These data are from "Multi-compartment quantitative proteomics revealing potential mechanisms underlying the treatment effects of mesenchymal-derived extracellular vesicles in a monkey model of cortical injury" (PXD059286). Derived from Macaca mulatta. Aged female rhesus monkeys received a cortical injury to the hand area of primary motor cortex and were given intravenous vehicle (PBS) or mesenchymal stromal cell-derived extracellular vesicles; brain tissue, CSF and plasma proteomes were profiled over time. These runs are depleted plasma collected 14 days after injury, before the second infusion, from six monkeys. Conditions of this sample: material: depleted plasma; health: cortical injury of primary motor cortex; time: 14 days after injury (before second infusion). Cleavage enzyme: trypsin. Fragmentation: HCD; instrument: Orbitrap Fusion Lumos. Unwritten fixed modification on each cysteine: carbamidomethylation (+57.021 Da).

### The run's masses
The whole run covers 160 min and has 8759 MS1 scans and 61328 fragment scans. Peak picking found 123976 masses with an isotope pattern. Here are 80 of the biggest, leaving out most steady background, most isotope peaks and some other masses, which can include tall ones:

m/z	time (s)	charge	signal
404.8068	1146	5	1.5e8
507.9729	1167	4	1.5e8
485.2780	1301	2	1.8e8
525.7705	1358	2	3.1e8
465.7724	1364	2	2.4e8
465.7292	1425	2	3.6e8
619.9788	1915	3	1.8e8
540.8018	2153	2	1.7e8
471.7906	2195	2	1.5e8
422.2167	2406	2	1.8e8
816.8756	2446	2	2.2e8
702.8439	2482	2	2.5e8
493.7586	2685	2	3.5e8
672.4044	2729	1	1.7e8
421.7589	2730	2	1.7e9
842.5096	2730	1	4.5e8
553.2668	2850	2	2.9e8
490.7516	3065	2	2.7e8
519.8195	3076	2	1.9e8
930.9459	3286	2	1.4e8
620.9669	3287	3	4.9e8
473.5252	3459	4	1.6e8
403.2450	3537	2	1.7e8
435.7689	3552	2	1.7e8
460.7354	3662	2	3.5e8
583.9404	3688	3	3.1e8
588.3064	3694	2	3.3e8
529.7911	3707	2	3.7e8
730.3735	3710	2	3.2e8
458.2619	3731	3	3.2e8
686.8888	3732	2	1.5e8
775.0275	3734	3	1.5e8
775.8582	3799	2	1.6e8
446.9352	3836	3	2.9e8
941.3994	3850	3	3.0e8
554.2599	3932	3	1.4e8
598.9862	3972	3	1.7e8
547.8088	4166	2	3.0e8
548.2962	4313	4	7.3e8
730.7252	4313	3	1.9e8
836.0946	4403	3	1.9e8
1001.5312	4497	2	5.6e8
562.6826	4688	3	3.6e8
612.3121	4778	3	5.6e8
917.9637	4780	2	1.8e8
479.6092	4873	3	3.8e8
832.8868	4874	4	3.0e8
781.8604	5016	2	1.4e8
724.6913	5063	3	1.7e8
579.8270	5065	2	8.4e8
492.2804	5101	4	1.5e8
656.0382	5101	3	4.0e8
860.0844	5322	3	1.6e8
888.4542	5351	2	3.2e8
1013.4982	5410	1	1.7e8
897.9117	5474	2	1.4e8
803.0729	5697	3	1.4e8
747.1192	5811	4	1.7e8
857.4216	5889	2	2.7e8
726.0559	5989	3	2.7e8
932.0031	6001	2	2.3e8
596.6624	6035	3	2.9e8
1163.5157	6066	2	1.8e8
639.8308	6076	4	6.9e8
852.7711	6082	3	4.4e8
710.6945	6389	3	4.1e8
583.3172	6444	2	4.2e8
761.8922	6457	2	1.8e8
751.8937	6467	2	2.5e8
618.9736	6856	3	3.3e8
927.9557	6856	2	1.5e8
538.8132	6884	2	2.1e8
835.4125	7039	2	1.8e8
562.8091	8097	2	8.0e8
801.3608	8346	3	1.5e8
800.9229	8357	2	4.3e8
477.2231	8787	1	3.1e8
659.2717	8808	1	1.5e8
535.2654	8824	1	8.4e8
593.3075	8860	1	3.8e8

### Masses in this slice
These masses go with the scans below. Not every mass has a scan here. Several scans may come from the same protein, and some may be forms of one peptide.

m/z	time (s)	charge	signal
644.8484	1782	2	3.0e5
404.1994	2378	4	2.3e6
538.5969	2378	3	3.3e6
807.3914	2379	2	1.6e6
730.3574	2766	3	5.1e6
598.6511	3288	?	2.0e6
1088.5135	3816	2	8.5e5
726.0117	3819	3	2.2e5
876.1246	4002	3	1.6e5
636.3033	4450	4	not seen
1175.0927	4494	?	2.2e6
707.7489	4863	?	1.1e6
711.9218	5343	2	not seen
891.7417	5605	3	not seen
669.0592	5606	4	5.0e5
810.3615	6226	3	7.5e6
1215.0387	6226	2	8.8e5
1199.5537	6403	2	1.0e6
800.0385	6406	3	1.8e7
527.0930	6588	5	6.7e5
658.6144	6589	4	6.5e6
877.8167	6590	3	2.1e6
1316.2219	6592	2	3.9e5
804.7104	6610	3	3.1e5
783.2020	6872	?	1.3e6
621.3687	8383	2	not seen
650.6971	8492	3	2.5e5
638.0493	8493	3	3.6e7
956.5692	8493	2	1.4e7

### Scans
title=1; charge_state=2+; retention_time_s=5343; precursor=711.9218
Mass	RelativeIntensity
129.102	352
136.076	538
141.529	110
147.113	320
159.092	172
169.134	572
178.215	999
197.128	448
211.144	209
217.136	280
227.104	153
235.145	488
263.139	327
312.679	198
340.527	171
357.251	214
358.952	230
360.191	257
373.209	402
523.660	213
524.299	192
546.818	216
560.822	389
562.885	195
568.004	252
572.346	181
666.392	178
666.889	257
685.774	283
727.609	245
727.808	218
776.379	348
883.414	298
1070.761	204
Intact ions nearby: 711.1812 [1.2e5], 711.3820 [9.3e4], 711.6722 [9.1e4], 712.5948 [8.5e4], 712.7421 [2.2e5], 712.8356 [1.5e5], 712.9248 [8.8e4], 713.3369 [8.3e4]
Interpretation: no confident match

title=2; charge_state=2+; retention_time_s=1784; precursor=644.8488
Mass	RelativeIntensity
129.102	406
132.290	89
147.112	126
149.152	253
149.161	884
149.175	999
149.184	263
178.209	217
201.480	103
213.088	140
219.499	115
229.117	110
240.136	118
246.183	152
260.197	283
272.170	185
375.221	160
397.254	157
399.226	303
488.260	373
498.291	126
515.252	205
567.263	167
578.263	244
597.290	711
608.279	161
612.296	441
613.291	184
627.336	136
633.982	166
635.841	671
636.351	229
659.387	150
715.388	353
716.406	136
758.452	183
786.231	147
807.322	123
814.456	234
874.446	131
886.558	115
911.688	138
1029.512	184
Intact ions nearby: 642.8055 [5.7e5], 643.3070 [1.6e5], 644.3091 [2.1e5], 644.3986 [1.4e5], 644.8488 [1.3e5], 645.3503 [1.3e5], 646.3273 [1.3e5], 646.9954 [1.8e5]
Interpretation: ETGDKVYVHLK
Conf.: confident, 99%
Annotation:
parent-H2O²⁺: 635.841
b6-H2O: 612.296
y1-H2O: 129.102
y2: 260.197
b9²⁺: 515.252
b9: 1029.512
b6-NH3: 613.291
y6: 758.452
y3: 397.254
y5: 659.387
b2-H2O: 213.088
b8-H2O: 874.446
y1: 147.112
y7: 886.558

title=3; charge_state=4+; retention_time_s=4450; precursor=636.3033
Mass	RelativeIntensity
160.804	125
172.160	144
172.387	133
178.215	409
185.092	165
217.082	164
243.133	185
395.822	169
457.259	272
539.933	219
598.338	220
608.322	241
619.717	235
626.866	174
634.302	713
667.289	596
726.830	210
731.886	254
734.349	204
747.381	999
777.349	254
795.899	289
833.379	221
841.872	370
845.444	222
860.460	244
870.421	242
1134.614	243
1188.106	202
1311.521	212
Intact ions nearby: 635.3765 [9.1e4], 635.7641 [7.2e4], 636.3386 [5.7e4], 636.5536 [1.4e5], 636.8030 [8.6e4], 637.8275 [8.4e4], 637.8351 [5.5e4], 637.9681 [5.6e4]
Interpretation: HYYIGIIETTW[Oxidation]DYASDHGEKK
Conf.: doubtful, 35%
Alternative assignments: another sequence or form (leaning, 65%)
Annotation:
b6: 747.381
b5: 634.302
y11-H2O²⁺: 667.289
y14²⁺: 841.872
y13²⁺: 777.349
b7: 860.460
y5: 598.338
y12²⁺: 726.830
int(IE): 243.133

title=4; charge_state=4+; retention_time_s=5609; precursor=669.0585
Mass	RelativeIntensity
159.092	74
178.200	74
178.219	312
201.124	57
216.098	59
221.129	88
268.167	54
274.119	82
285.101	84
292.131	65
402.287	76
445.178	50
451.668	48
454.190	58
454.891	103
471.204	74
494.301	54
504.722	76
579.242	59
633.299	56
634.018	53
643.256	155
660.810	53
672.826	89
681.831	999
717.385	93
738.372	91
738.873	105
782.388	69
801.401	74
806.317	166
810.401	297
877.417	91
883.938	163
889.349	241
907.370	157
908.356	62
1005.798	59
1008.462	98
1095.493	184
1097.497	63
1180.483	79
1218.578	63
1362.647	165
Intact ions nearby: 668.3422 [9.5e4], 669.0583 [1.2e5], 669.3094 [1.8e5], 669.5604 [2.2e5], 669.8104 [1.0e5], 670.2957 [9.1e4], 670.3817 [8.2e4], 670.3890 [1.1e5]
Interpretation: M[Oxidation]HSVN[Deamidated]GYTFGSLPGLSMCAEDRVK
Conf.: fairly confident, 95%
Annotation:
y12²⁺: 681.831
y15²⁺: 810.401
b8-H2O: 889.349
y9: 1095.493
b7: 806.317
y12: 1362.647
y16²⁺: 883.938
b8: 907.370
b6: 643.256
y13²⁺ iso1: 738.873
y12³⁺: 454.891
y8: 1008.462
y6: 717.385
y7: 877.417
y13²⁺: 738.372
y12-H2O²⁺: 672.826
b2: 285.101
int(FGS-H2O): 274.119
b11-H2O: 1180.483
y3: 402.287
b4: 471.204
y15-H2O²⁺: 801.401
int(FGS): 292.131
b8²⁺: 454.190
int(SL): 201.124
y11²⁺: 633.299
int(LPG): 268.167
b8-H2O²⁺: 445.178

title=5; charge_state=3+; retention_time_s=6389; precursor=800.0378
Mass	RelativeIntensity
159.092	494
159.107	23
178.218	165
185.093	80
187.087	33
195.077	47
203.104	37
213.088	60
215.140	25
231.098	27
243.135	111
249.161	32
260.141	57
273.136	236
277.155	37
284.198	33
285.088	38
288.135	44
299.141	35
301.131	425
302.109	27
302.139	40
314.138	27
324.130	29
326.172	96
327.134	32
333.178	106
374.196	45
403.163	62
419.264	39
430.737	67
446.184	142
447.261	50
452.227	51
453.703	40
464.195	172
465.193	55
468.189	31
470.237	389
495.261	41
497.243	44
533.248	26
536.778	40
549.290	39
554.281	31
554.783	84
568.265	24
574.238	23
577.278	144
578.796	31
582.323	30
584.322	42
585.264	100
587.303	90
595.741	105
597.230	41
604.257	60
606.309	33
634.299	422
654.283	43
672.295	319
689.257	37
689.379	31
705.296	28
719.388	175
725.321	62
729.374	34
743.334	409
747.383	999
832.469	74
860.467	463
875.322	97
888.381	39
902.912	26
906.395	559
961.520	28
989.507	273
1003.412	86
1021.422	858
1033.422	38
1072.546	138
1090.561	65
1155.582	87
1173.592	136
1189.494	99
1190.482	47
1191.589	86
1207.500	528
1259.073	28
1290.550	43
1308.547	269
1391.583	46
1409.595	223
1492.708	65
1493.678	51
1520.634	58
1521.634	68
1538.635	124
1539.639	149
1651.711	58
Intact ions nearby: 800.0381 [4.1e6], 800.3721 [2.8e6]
Interpretation: HYYIGIIETTWDYASDHGEK
Conf.: confident, 99%
Annotation:
b6: 747.383
y9: 1021.422
y8: 906.395
y10: 1207.500
immonium W: 159.092
b7: 860.467
b2: 301.131
b5: 634.299
y7: 743.334
y4: 470.237
y6: 672.295
b8: 989.507
y11: 1308.547
a2: 273.136
y12: 1409.595
a6: 719.388
b3: 464.195
y13 iso1: 1539.639
b4: 577.278
b3-H2O: 446.184
b9-H2O: 1072.546
b10-H2O: 1173.592
y13: 1538.635
int(IE): 243.135
y3: 333.178
y10-NH3²⁺: 595.741
y5: 585.264
y10-H2O: 1189.494
b10-H2O²⁺: 587.303
y9-H2O: 1003.412
b10: 1191.589
int(TT-H2O): 185.093
a7: 832.469
y13-NH3: 1521.634
b7²⁺: 430.737
b9: 1090.561
b12: 1492.708
y7-H2O: 725.321
int(TWD): 403.163
y10²⁺: 604.257
int(ET-H2O): 213.088
y13-H2O: 1520.634
y14: 1651.711
int(TW-CO): 260.141
y4-H2O: 452.227
int(YIGI): 447.261
y10-NH3: 1190.482
y12-H2O: 1391.583
b6²⁺: 374.196
int(TW): 288.135
int(YYIG): 497.243
y6-H2O: 654.283
y11-H2O: 1290.550
b8²⁺: 495.261
y8²⁺: 453.703
b9-H2O²⁺: 536.778
y8-H2O: 888.381
int(TT): 203.104
int(YI): 277.155
int(YY-CO): 299.141
b6-H2O: 729.374
int(IGI): 284.198
int(YI-CO): 249.161
int(YY): 327.134
int(HGE): 324.130
a8: 961.520
y12²⁺: 705.296
int(ET): 231.098
y16-NH3²⁺: 902.912
int(IE-CO): 215.140

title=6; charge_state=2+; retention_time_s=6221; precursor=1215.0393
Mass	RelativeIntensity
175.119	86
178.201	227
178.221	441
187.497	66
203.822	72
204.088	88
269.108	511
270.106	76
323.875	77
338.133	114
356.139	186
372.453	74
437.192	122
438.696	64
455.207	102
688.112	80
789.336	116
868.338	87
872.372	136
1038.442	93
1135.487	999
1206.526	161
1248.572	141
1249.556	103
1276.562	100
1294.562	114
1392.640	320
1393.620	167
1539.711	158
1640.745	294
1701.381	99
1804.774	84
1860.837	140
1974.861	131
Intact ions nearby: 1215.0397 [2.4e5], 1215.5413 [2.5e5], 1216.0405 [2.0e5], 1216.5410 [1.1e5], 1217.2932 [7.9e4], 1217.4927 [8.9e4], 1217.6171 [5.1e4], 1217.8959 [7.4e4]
Interpretation: MHSVNGYTFGSLPGLSMCAEDR
Conf.: confident, 99%
Annotation:
y10: 1135.487
b2: 269.108
y13: 1392.640
y15: 1640.745
b3: 356.139
parent-NH3²⁺: 1206.526
y14: 1539.711
y11: 1248.572
y17: 1860.837
b8-H2O: 872.372
y18: 1974.861
b4-H2O: 437.192
b7: 789.336
b3-H2O: 338.133
b4: 455.207
b12-H2O: 1276.562
y9: 1038.442
y7: 868.338
y1: 175.119

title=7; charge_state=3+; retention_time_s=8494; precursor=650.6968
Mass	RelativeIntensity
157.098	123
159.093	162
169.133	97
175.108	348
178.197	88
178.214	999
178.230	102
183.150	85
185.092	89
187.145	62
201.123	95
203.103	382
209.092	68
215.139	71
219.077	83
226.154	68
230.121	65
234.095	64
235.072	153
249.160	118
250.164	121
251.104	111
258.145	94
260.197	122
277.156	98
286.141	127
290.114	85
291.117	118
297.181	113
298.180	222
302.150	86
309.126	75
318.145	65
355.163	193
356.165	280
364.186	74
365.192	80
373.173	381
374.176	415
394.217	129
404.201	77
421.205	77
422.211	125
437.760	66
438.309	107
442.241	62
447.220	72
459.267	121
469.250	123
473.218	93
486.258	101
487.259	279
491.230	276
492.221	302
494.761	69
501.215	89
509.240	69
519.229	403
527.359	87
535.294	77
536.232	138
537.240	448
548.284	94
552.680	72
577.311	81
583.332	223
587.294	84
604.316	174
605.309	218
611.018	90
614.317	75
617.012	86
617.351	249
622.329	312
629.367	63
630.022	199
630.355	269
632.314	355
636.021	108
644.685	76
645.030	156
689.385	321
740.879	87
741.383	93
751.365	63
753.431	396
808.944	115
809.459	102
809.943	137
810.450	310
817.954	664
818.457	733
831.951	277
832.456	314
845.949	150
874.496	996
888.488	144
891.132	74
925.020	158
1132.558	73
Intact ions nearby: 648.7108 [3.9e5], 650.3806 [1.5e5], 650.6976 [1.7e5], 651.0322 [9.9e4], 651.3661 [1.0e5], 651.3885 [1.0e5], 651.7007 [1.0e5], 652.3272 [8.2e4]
Interpretation: no reliable match

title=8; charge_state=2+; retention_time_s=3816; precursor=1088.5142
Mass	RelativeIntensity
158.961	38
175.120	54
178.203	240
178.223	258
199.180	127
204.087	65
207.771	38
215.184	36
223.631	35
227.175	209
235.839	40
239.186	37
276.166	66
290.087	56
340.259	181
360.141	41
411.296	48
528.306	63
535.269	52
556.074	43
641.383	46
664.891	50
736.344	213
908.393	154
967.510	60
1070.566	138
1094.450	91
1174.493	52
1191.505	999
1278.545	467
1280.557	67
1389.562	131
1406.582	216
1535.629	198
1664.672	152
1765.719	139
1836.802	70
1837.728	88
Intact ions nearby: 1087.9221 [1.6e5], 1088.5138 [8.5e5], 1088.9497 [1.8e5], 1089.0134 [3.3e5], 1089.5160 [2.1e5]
Interpretation: LLLATEEQSPGEGDSNCVTR
Conf.: confident, 99%
Annotation:
y11: 1191.505
y12: 1278.545
y13: 1406.582
y6: 736.344
b2: 227.175
y14: 1535.629
b3: 340.259
y8: 908.393
y15: 1664.672
y16: 1765.719
y13-NH3: 1389.562
a2: 199.180
y10: 1094.450
y17: 1836.802
y2: 276.166
b9-H2O: 967.510
y1: 175.120
y11-NH3: 1174.493
y4: 535.269
b4: 411.296
b6: 641.383
int(TEE): 360.141

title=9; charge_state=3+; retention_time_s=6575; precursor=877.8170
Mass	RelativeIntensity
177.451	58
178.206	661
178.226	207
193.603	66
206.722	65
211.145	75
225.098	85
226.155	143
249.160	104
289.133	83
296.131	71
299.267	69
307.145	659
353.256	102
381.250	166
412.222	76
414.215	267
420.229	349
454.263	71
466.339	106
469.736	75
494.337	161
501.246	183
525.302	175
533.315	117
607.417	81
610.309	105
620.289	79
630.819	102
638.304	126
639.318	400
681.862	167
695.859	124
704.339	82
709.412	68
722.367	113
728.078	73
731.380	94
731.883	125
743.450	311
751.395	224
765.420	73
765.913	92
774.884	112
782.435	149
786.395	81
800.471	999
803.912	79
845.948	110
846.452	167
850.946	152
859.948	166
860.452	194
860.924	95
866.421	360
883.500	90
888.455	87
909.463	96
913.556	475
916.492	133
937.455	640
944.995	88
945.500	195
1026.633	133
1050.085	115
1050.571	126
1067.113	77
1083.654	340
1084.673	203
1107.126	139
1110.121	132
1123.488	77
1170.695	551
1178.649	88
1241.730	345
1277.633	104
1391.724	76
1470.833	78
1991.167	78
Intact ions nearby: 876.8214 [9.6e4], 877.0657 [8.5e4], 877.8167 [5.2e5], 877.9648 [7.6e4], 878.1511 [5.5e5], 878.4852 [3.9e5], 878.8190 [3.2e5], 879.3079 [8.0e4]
Interpretation: IYHSHIDAPKDIASGLIGPLIICK
Conf.: confident, 99%
Annotation:
y7: 800.471
y2: 307.145
b8: 937.455
y11: 1170.695
y8: 913.556
b11²⁺: 639.318
b7: 866.421
y3: 420.229
y12: 1241.730
y10: 1083.654
y6: 743.450
b3: 414.215
b6: 751.395
b18²⁺ iso1: 945.500
b16²⁺ iso1: 860.452
b4: 501.246
int(PKDIA): 525.302
b16²⁺: 859.948
int(LIGP): 381.250
b16-H2O²⁺: 850.946
int(PK): 226.155
y9: 1026.633
b17²⁺: 916.492
b5: 638.304
b13²⁺ iso1: 731.883
b12²⁺: 695.859
y4: 533.315
b13-H2O²⁺: 722.367
a5: 610.309
a2: 249.160
b11: 1277.633
a8: 909.463
b13²⁺: 731.380
b18²⁺: 944.995
int(HS): 225.098
y2-H2O: 289.133
b5-H2O: 620.289
int(DAPK): 412.222
int(PL): 211.145
int(PKDI): 454.263

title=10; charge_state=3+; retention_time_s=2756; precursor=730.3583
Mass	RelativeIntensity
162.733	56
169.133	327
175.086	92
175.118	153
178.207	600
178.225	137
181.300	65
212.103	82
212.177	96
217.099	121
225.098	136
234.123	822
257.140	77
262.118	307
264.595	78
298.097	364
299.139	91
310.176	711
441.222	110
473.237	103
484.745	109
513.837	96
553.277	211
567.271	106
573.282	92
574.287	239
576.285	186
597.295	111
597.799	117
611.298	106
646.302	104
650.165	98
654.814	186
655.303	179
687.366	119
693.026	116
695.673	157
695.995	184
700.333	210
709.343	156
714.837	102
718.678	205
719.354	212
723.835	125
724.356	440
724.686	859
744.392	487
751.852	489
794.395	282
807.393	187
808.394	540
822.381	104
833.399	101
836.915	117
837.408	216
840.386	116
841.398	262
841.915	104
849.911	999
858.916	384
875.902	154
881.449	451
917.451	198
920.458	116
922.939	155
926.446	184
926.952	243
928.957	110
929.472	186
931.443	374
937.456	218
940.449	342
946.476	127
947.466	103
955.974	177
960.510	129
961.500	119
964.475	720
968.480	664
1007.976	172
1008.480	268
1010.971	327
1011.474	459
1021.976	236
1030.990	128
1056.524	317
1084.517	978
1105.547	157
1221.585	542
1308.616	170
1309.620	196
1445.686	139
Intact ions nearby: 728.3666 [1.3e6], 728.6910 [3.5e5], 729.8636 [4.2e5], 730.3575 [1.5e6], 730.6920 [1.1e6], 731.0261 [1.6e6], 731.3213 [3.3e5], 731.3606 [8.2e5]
Interpretation: NFASRPYTFHSHGITYYK
Conf.: confident, 99%
Annotation:
b15-H2O²⁺: 849.911
b9: 1084.517
parent-NH3³⁺: 724.686
a2: 234.123
y16²⁺: 964.475
y2: 310.176
y8: 968.480
b10: 1221.585
b14²⁺: 808.394
b13²⁺: 751.852
y6: 744.392
y7: 881.449
parent-H2O³⁺: 724.356
b15²⁺: 858.916
b16-H2O²⁺: 931.443
b16²⁺: 940.449
a9: 1056.524
b2: 262.118
y4: 574.287
b17²⁺: 1021.976
b8: 937.456
y9²⁺: 553.277
b11 iso1: 1309.620
y13²⁺: 807.393
b5: 576.285
b11²⁺: 654.814
y16-NH3²⁺: 955.974
b11: 1308.616
y9: 1105.547
b12: 1445.686
int(HS): 225.098
y5: 687.366
y15-NH3²⁺: 920.458
y7²⁺: 441.222
y15²⁺: 928.957
y8²⁺: 484.745
b10²⁺: 611.298
b11-NH3²⁺: 646.302
y3: 473.237
b12-NH3²⁺: 714.837

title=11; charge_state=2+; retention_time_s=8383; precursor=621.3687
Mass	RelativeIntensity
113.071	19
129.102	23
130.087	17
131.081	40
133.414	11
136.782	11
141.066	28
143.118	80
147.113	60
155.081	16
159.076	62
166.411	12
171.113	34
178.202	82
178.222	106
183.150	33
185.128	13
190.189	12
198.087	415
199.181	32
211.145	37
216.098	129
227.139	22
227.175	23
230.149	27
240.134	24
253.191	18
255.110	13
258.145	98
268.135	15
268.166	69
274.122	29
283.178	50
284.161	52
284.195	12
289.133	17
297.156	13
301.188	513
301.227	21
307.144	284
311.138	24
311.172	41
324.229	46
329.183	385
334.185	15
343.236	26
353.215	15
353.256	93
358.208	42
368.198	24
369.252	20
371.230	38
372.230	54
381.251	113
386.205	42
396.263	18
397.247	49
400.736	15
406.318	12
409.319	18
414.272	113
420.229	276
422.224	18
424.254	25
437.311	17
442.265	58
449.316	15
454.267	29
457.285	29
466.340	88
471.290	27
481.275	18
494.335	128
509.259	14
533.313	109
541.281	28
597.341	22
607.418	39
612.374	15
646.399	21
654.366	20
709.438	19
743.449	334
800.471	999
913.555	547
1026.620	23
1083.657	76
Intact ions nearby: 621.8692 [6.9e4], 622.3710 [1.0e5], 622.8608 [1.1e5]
Relative to scan 9, the neutral mass is about 1389.71 Da lighter. Shared peaks include that scan's y2, y3, y4, y6, y7, y8 and y10.
Interpretation: ASGLIGPLIICK
Conf.: confident, 99%
Annotation:
y7: 800.471
y8: 913.555
a4: 301.188
b3-H2O: 198.087
b4: 329.183
y6: 743.449
y2: 307.144
y3: 420.229
b3: 216.098
a5: 414.272
int(LIGP): 381.251
y4: 533.313
int(SGL): 258.145
int(GL-CO): 143.118
y10: 1083.657
int(IGP): 268.166
b2: 159.076
y1: 147.113
b5: 442.265
y6²⁺: 372.230
int(PLI): 324.229
b4-H2O: 311.172
a2: 131.081
int(SGLI): 371.230
int(PL): 211.145
int(GL): 171.113
int(PL-CO): 183.150
int(LI-CO): 199.181
y8²⁺: 457.285
int(IC): 274.122
b2-H2O: 141.066
b5-H2O: 424.254
int(SGL-H2O): 240.134
y1-H2O: 129.102
int(LI): 227.175
int(PLIIC): 597.341
y5: 646.399
b6-H2O: 481.275
y1-NH3: 130.087
y2-H2O: 289.133
int(PLII): 437.311
int(GP): 155.081
y7²⁺: 400.736
int(GLI): 284.195

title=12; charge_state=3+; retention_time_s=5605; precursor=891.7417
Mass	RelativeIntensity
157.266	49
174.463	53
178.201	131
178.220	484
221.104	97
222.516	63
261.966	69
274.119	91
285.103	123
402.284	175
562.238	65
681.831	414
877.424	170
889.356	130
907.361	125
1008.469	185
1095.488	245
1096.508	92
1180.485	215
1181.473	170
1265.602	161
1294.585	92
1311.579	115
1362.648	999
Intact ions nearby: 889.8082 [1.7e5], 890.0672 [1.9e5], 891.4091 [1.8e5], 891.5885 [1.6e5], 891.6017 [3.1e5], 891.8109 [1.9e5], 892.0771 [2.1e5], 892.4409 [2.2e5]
The same neutral mass as scan 4, in a different charge state and at about the same time. The peaks in common include scan 4's b2, b8, y3, y7, y8, y9, y12 and y12²⁺.
Interpretation: M[Oxidation]HSVN[Deamidated]GYTFGSLPGLSMCAEDRVK
Conf.: fairly confident, 90%
Annotation:
y12: 1362.648
y12²⁺: 681.831
y9: 1095.488
b11-H2O: 1180.485
y8: 1008.469
y3: 402.284
b11-NH3: 1181.473
y7: 877.424
y11: 1265.602
b8-H2O: 889.356
b8: 907.361
b2: 285.103
b12: 1311.579
b2-CH4SO: 221.104

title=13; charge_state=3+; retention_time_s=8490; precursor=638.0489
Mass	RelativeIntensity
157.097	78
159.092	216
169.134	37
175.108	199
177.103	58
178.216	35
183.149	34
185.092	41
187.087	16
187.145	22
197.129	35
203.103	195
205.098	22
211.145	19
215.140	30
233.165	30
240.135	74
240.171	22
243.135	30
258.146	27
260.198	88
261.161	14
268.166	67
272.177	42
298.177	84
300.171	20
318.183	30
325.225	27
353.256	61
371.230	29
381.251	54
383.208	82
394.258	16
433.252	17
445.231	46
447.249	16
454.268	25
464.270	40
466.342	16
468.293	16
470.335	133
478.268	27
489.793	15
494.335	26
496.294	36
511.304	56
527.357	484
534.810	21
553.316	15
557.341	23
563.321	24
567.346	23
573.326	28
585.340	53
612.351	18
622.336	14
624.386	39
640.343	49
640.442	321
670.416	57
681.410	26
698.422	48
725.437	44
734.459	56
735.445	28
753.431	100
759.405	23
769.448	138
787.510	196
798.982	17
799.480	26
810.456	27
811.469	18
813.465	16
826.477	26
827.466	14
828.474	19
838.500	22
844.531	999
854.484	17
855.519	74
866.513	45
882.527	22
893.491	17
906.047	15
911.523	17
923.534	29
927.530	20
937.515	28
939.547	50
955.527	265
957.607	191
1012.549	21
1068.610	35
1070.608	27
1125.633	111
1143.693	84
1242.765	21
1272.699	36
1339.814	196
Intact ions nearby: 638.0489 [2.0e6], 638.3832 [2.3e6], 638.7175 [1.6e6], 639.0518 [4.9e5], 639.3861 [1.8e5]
Interpretation: TTIEKPVWLGFLGPIIK
Conf.: confident, 99%
Annotation:
y8: 844.531
y5: 527.357
y6: 640.442
b8: 955.527
immonium W: 159.092
a2: 175.108
y7: 787.510
y12: 1339.814
b2: 203.103
y9: 957.607
b7: 769.448
y4: 470.335
b10: 1125.633
y2: 260.198
b3-H2O: 298.177
y10: 1143.693
int(PVW): 383.208
y15²⁺: 855.519
int(EK-H2O): 240.135
int(LGP): 268.166
int(GF-CO): 177.103
y12²⁺: 670.416
y13²⁺: 734.459
int(KPVW): 511.304
int(LGPI): 381.251
b4: 445.231
int(WL-CO): 272.177
b2-H2O: 185.092
int(PV-CO): 169.134
b11: 1272.699
int(PVWL): 496.294
b9: 1068.610
int(PV): 197.129
int(PI-CO): 183.149
int(FL-CO): 233.165
int(IE): 243.135
int(LGF): 318.183
int(TI): 215.140
int(IEK): 371.230
b5: 573.326
b8-H2O: 937.515
b8²⁺: 478.268
int(KPV): 325.225
int(EK): 258.146
y14²⁺ iso1: 799.480
int(EKPV): 454.268
b10²⁺: 563.321
y3²⁺: 187.145
int(GF): 205.098
b9²⁺: 534.810
y11: 1242.765
a8: 927.530
int(WL): 300.171
int(PI): 211.145
y14²⁺: 798.982
y7²⁺: 394.258
y16²⁺: 906.047
int(PVWLG): 553.316
int(FL): 261.161

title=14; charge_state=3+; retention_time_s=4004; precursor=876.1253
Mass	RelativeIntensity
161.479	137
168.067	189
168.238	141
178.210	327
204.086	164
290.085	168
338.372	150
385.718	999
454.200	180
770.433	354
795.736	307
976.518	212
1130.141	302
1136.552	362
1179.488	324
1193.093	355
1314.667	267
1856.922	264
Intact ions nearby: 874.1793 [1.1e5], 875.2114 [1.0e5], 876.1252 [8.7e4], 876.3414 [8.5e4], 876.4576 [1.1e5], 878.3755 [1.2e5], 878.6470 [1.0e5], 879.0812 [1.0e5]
Interpretation: KLISVDTEHSNIYLQN[Deamidated]GPDRIGR
Conf.: tentative, 60%
Alternative assignments: another sequence or form (tentative, 40%)
Annotation:
y7²⁺: 385.718
y20²⁺: 1136.552
y21²⁺: 1193.093
y7: 770.433
y21³⁺: 795.736

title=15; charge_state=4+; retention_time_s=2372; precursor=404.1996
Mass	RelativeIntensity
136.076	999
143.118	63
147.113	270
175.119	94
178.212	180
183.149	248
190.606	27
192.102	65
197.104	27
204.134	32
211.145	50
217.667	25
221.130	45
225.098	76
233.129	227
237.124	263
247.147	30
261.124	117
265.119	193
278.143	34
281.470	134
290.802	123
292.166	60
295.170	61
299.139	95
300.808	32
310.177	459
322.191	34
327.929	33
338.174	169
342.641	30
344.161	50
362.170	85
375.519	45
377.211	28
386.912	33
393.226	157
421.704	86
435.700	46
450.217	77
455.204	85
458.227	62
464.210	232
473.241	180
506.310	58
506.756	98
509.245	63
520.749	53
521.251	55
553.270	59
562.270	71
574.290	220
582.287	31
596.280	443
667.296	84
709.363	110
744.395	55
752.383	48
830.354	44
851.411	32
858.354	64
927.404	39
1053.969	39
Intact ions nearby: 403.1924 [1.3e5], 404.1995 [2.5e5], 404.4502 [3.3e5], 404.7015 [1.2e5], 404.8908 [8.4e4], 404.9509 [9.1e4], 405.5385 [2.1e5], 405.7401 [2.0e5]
Relative to scan 10, this peptide measures about 575.28 Da lighter. Shared peaks include that scan's y2, y3, y4, y6 and y9²⁺. Moved by the same mass, divided by the ion's charge: that scan's b8 to 362.170 (b3 here), b9 to 509.245 (b4 here), b13²⁺ to 464.210 (b8²⁺ here), b14²⁺ to 520.749 (b9²⁺ here).
Interpretation: PYTFHSHGITYYK
Conf.: confident, 99%
Annotation:
immonium Y: 136.076
y2: 310.177
y1: 147.113
y3²⁺: 237.124
b8²⁺: 464.210
a2: 233.129
y4: 574.290
int(YT): 265.119
y3: 473.241
b7³⁺: 290.802
b2: 261.124
b8-H2O²⁺: 455.204
b3: 362.170
int(HS): 225.098
b10-H2O²⁺: 562.270
b4: 509.245
y2-H2O: 292.166
y9²⁺: 553.270
y6: 744.395
b9²⁺ iso1: 521.251
b9²⁺: 520.749
b3-H2O: 344.161
b7²⁺: 435.700
b8: 927.404
int(HS-CO): 197.104

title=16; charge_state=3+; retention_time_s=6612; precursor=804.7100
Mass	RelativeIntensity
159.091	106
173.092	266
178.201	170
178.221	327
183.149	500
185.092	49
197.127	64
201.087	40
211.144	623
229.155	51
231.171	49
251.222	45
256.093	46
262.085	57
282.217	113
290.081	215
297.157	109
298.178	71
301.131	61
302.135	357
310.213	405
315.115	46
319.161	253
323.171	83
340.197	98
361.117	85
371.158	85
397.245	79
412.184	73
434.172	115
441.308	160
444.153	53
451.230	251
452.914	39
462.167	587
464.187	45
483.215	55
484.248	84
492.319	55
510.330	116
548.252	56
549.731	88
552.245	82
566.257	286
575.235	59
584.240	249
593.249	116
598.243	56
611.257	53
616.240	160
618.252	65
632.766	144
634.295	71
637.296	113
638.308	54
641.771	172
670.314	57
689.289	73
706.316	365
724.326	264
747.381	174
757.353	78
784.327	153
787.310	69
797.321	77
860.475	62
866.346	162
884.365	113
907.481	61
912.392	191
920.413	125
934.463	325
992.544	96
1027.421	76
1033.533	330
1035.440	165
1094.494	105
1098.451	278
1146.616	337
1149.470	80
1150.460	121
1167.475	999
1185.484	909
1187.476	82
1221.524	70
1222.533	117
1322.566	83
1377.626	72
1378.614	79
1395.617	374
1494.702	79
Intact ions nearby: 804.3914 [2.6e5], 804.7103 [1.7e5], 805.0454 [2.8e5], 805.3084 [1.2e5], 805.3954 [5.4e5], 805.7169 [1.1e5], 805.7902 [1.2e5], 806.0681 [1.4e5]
Interpretation: HYYIGIIETTWDYASDHGE[Methyl]K
Conf.: doubtful, 30%
Alternative assignments: another sequence or form (leaning, 70%)
Annotation:
b6: 747.381
y9: 1035.440
y8: 920.413
immonium W: 159.091
y4: 484.248
y11: 1322.566
y7: 757.353
b5: 634.295
y10: 1221.524
b7: 860.475
b2: 301.131
y10²⁺: 611.257
b3: 464.187

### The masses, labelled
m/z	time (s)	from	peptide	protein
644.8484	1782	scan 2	ETGDKVYVHLK	Ceruloplasmin (A0A1D5QT32)
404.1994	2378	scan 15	PYTFHSHGITYYK	Ceruloplasmin (A0A1D5QT32)
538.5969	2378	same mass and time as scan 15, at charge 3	PYTFHSHGITYYK	Ceruloplasmin (A0A1D5QT32)
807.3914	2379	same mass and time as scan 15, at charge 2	PYTFHSHGITYYK	Ceruloplasmin (A0A1D5QT32)
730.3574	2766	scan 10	NFASRPYTFHSHGITYYK	Ceruloplasmin (A0A1D5QT32)
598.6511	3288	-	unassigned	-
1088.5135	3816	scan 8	LLLATEEQSPGEGDSNCVTR	Ceruloplasmin (A0A1D5QT32)
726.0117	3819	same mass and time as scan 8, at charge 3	LLLATEEQSPGEGDSNCVTR	Ceruloplasmin (A0A1D5QT32)
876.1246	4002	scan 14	KLISVDTEHSNIYLQN[Deamidated]GPDRIGR (uncertain)	Ceruloplasmin (A0A1D5QT32), if the peptide is right
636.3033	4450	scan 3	HYYIGIIETTW[Oxidation]DYASDHGEKK (only a guess)	Ceruloplasmin (A0A1D5QT32), if the peptide is right
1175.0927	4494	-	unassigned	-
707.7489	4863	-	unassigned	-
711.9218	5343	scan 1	unassigned	-
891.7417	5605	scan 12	M[Oxidation]HSVN[Deamidated]GYTFGSLPGLSMCAEDRVK	Ceruloplasmin (A0A1D5QT32)
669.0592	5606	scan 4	M[Oxidation]HSVN[Deamidated]GYTFGSLPGLSMCAEDRVK	Ceruloplasmin (A0A1D5QT32)
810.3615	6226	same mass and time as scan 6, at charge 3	MHSVNGYTFGSLPGLSMCAEDR	Ceruloplasmin (A0A1D5QT32)
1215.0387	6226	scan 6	MHSVNGYTFGSLPGLSMCAEDR	Ceruloplasmin (A0A1D5QT32)
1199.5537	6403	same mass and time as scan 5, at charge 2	HYYIGIIETTWDYASDHGEK	Ceruloplasmin (A0A1D5QT32)
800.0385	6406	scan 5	HYYIGIIETTWDYASDHGEK	Ceruloplasmin (A0A1D5QT32)
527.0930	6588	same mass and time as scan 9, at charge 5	IYHSHIDAPKDIASGLIGPLIICK	Ceruloplasmin (A0A1D5QT32)
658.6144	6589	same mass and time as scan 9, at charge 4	IYHSHIDAPKDIASGLIGPLIICK	Ceruloplasmin (A0A1D5QT32)
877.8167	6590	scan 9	IYHSHIDAPKDIASGLIGPLIICK	Ceruloplasmin (A0A1D5QT32)
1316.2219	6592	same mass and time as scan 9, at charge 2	IYHSHIDAPKDIASGLIGPLIICK	Ceruloplasmin (A0A1D5QT32)
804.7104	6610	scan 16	HYYIGIIETTWDYASDHGE[Methyl]K (only a guess)	Ceruloplasmin (A0A1D5QT32), if the peptide is right
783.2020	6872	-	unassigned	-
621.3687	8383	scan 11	ASGLIGPLIICK	Ceruloplasmin (A0A1D5QT32)
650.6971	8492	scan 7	unassigned	-
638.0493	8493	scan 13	TTIEKPVWLGFLGPIIK	Ceruloplasmin (A0A1D5QT32)
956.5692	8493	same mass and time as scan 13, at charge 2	TTIEKPVWLGFLGPIIK	Ceruloplasmin (A0A1D5QT32)

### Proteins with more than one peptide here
- Scans 2, 4, 5, 6, 8, 9, 10, 11, 12, 13 and 15: 10 peptides of Ceruloplasmin (CP, A0A1D5QT32). These scans cover residues 23-42, 82-98, 100-128, 158-201 and 259-282 of its 1065 residues. Scans 3, 14 and 16 may belong here too.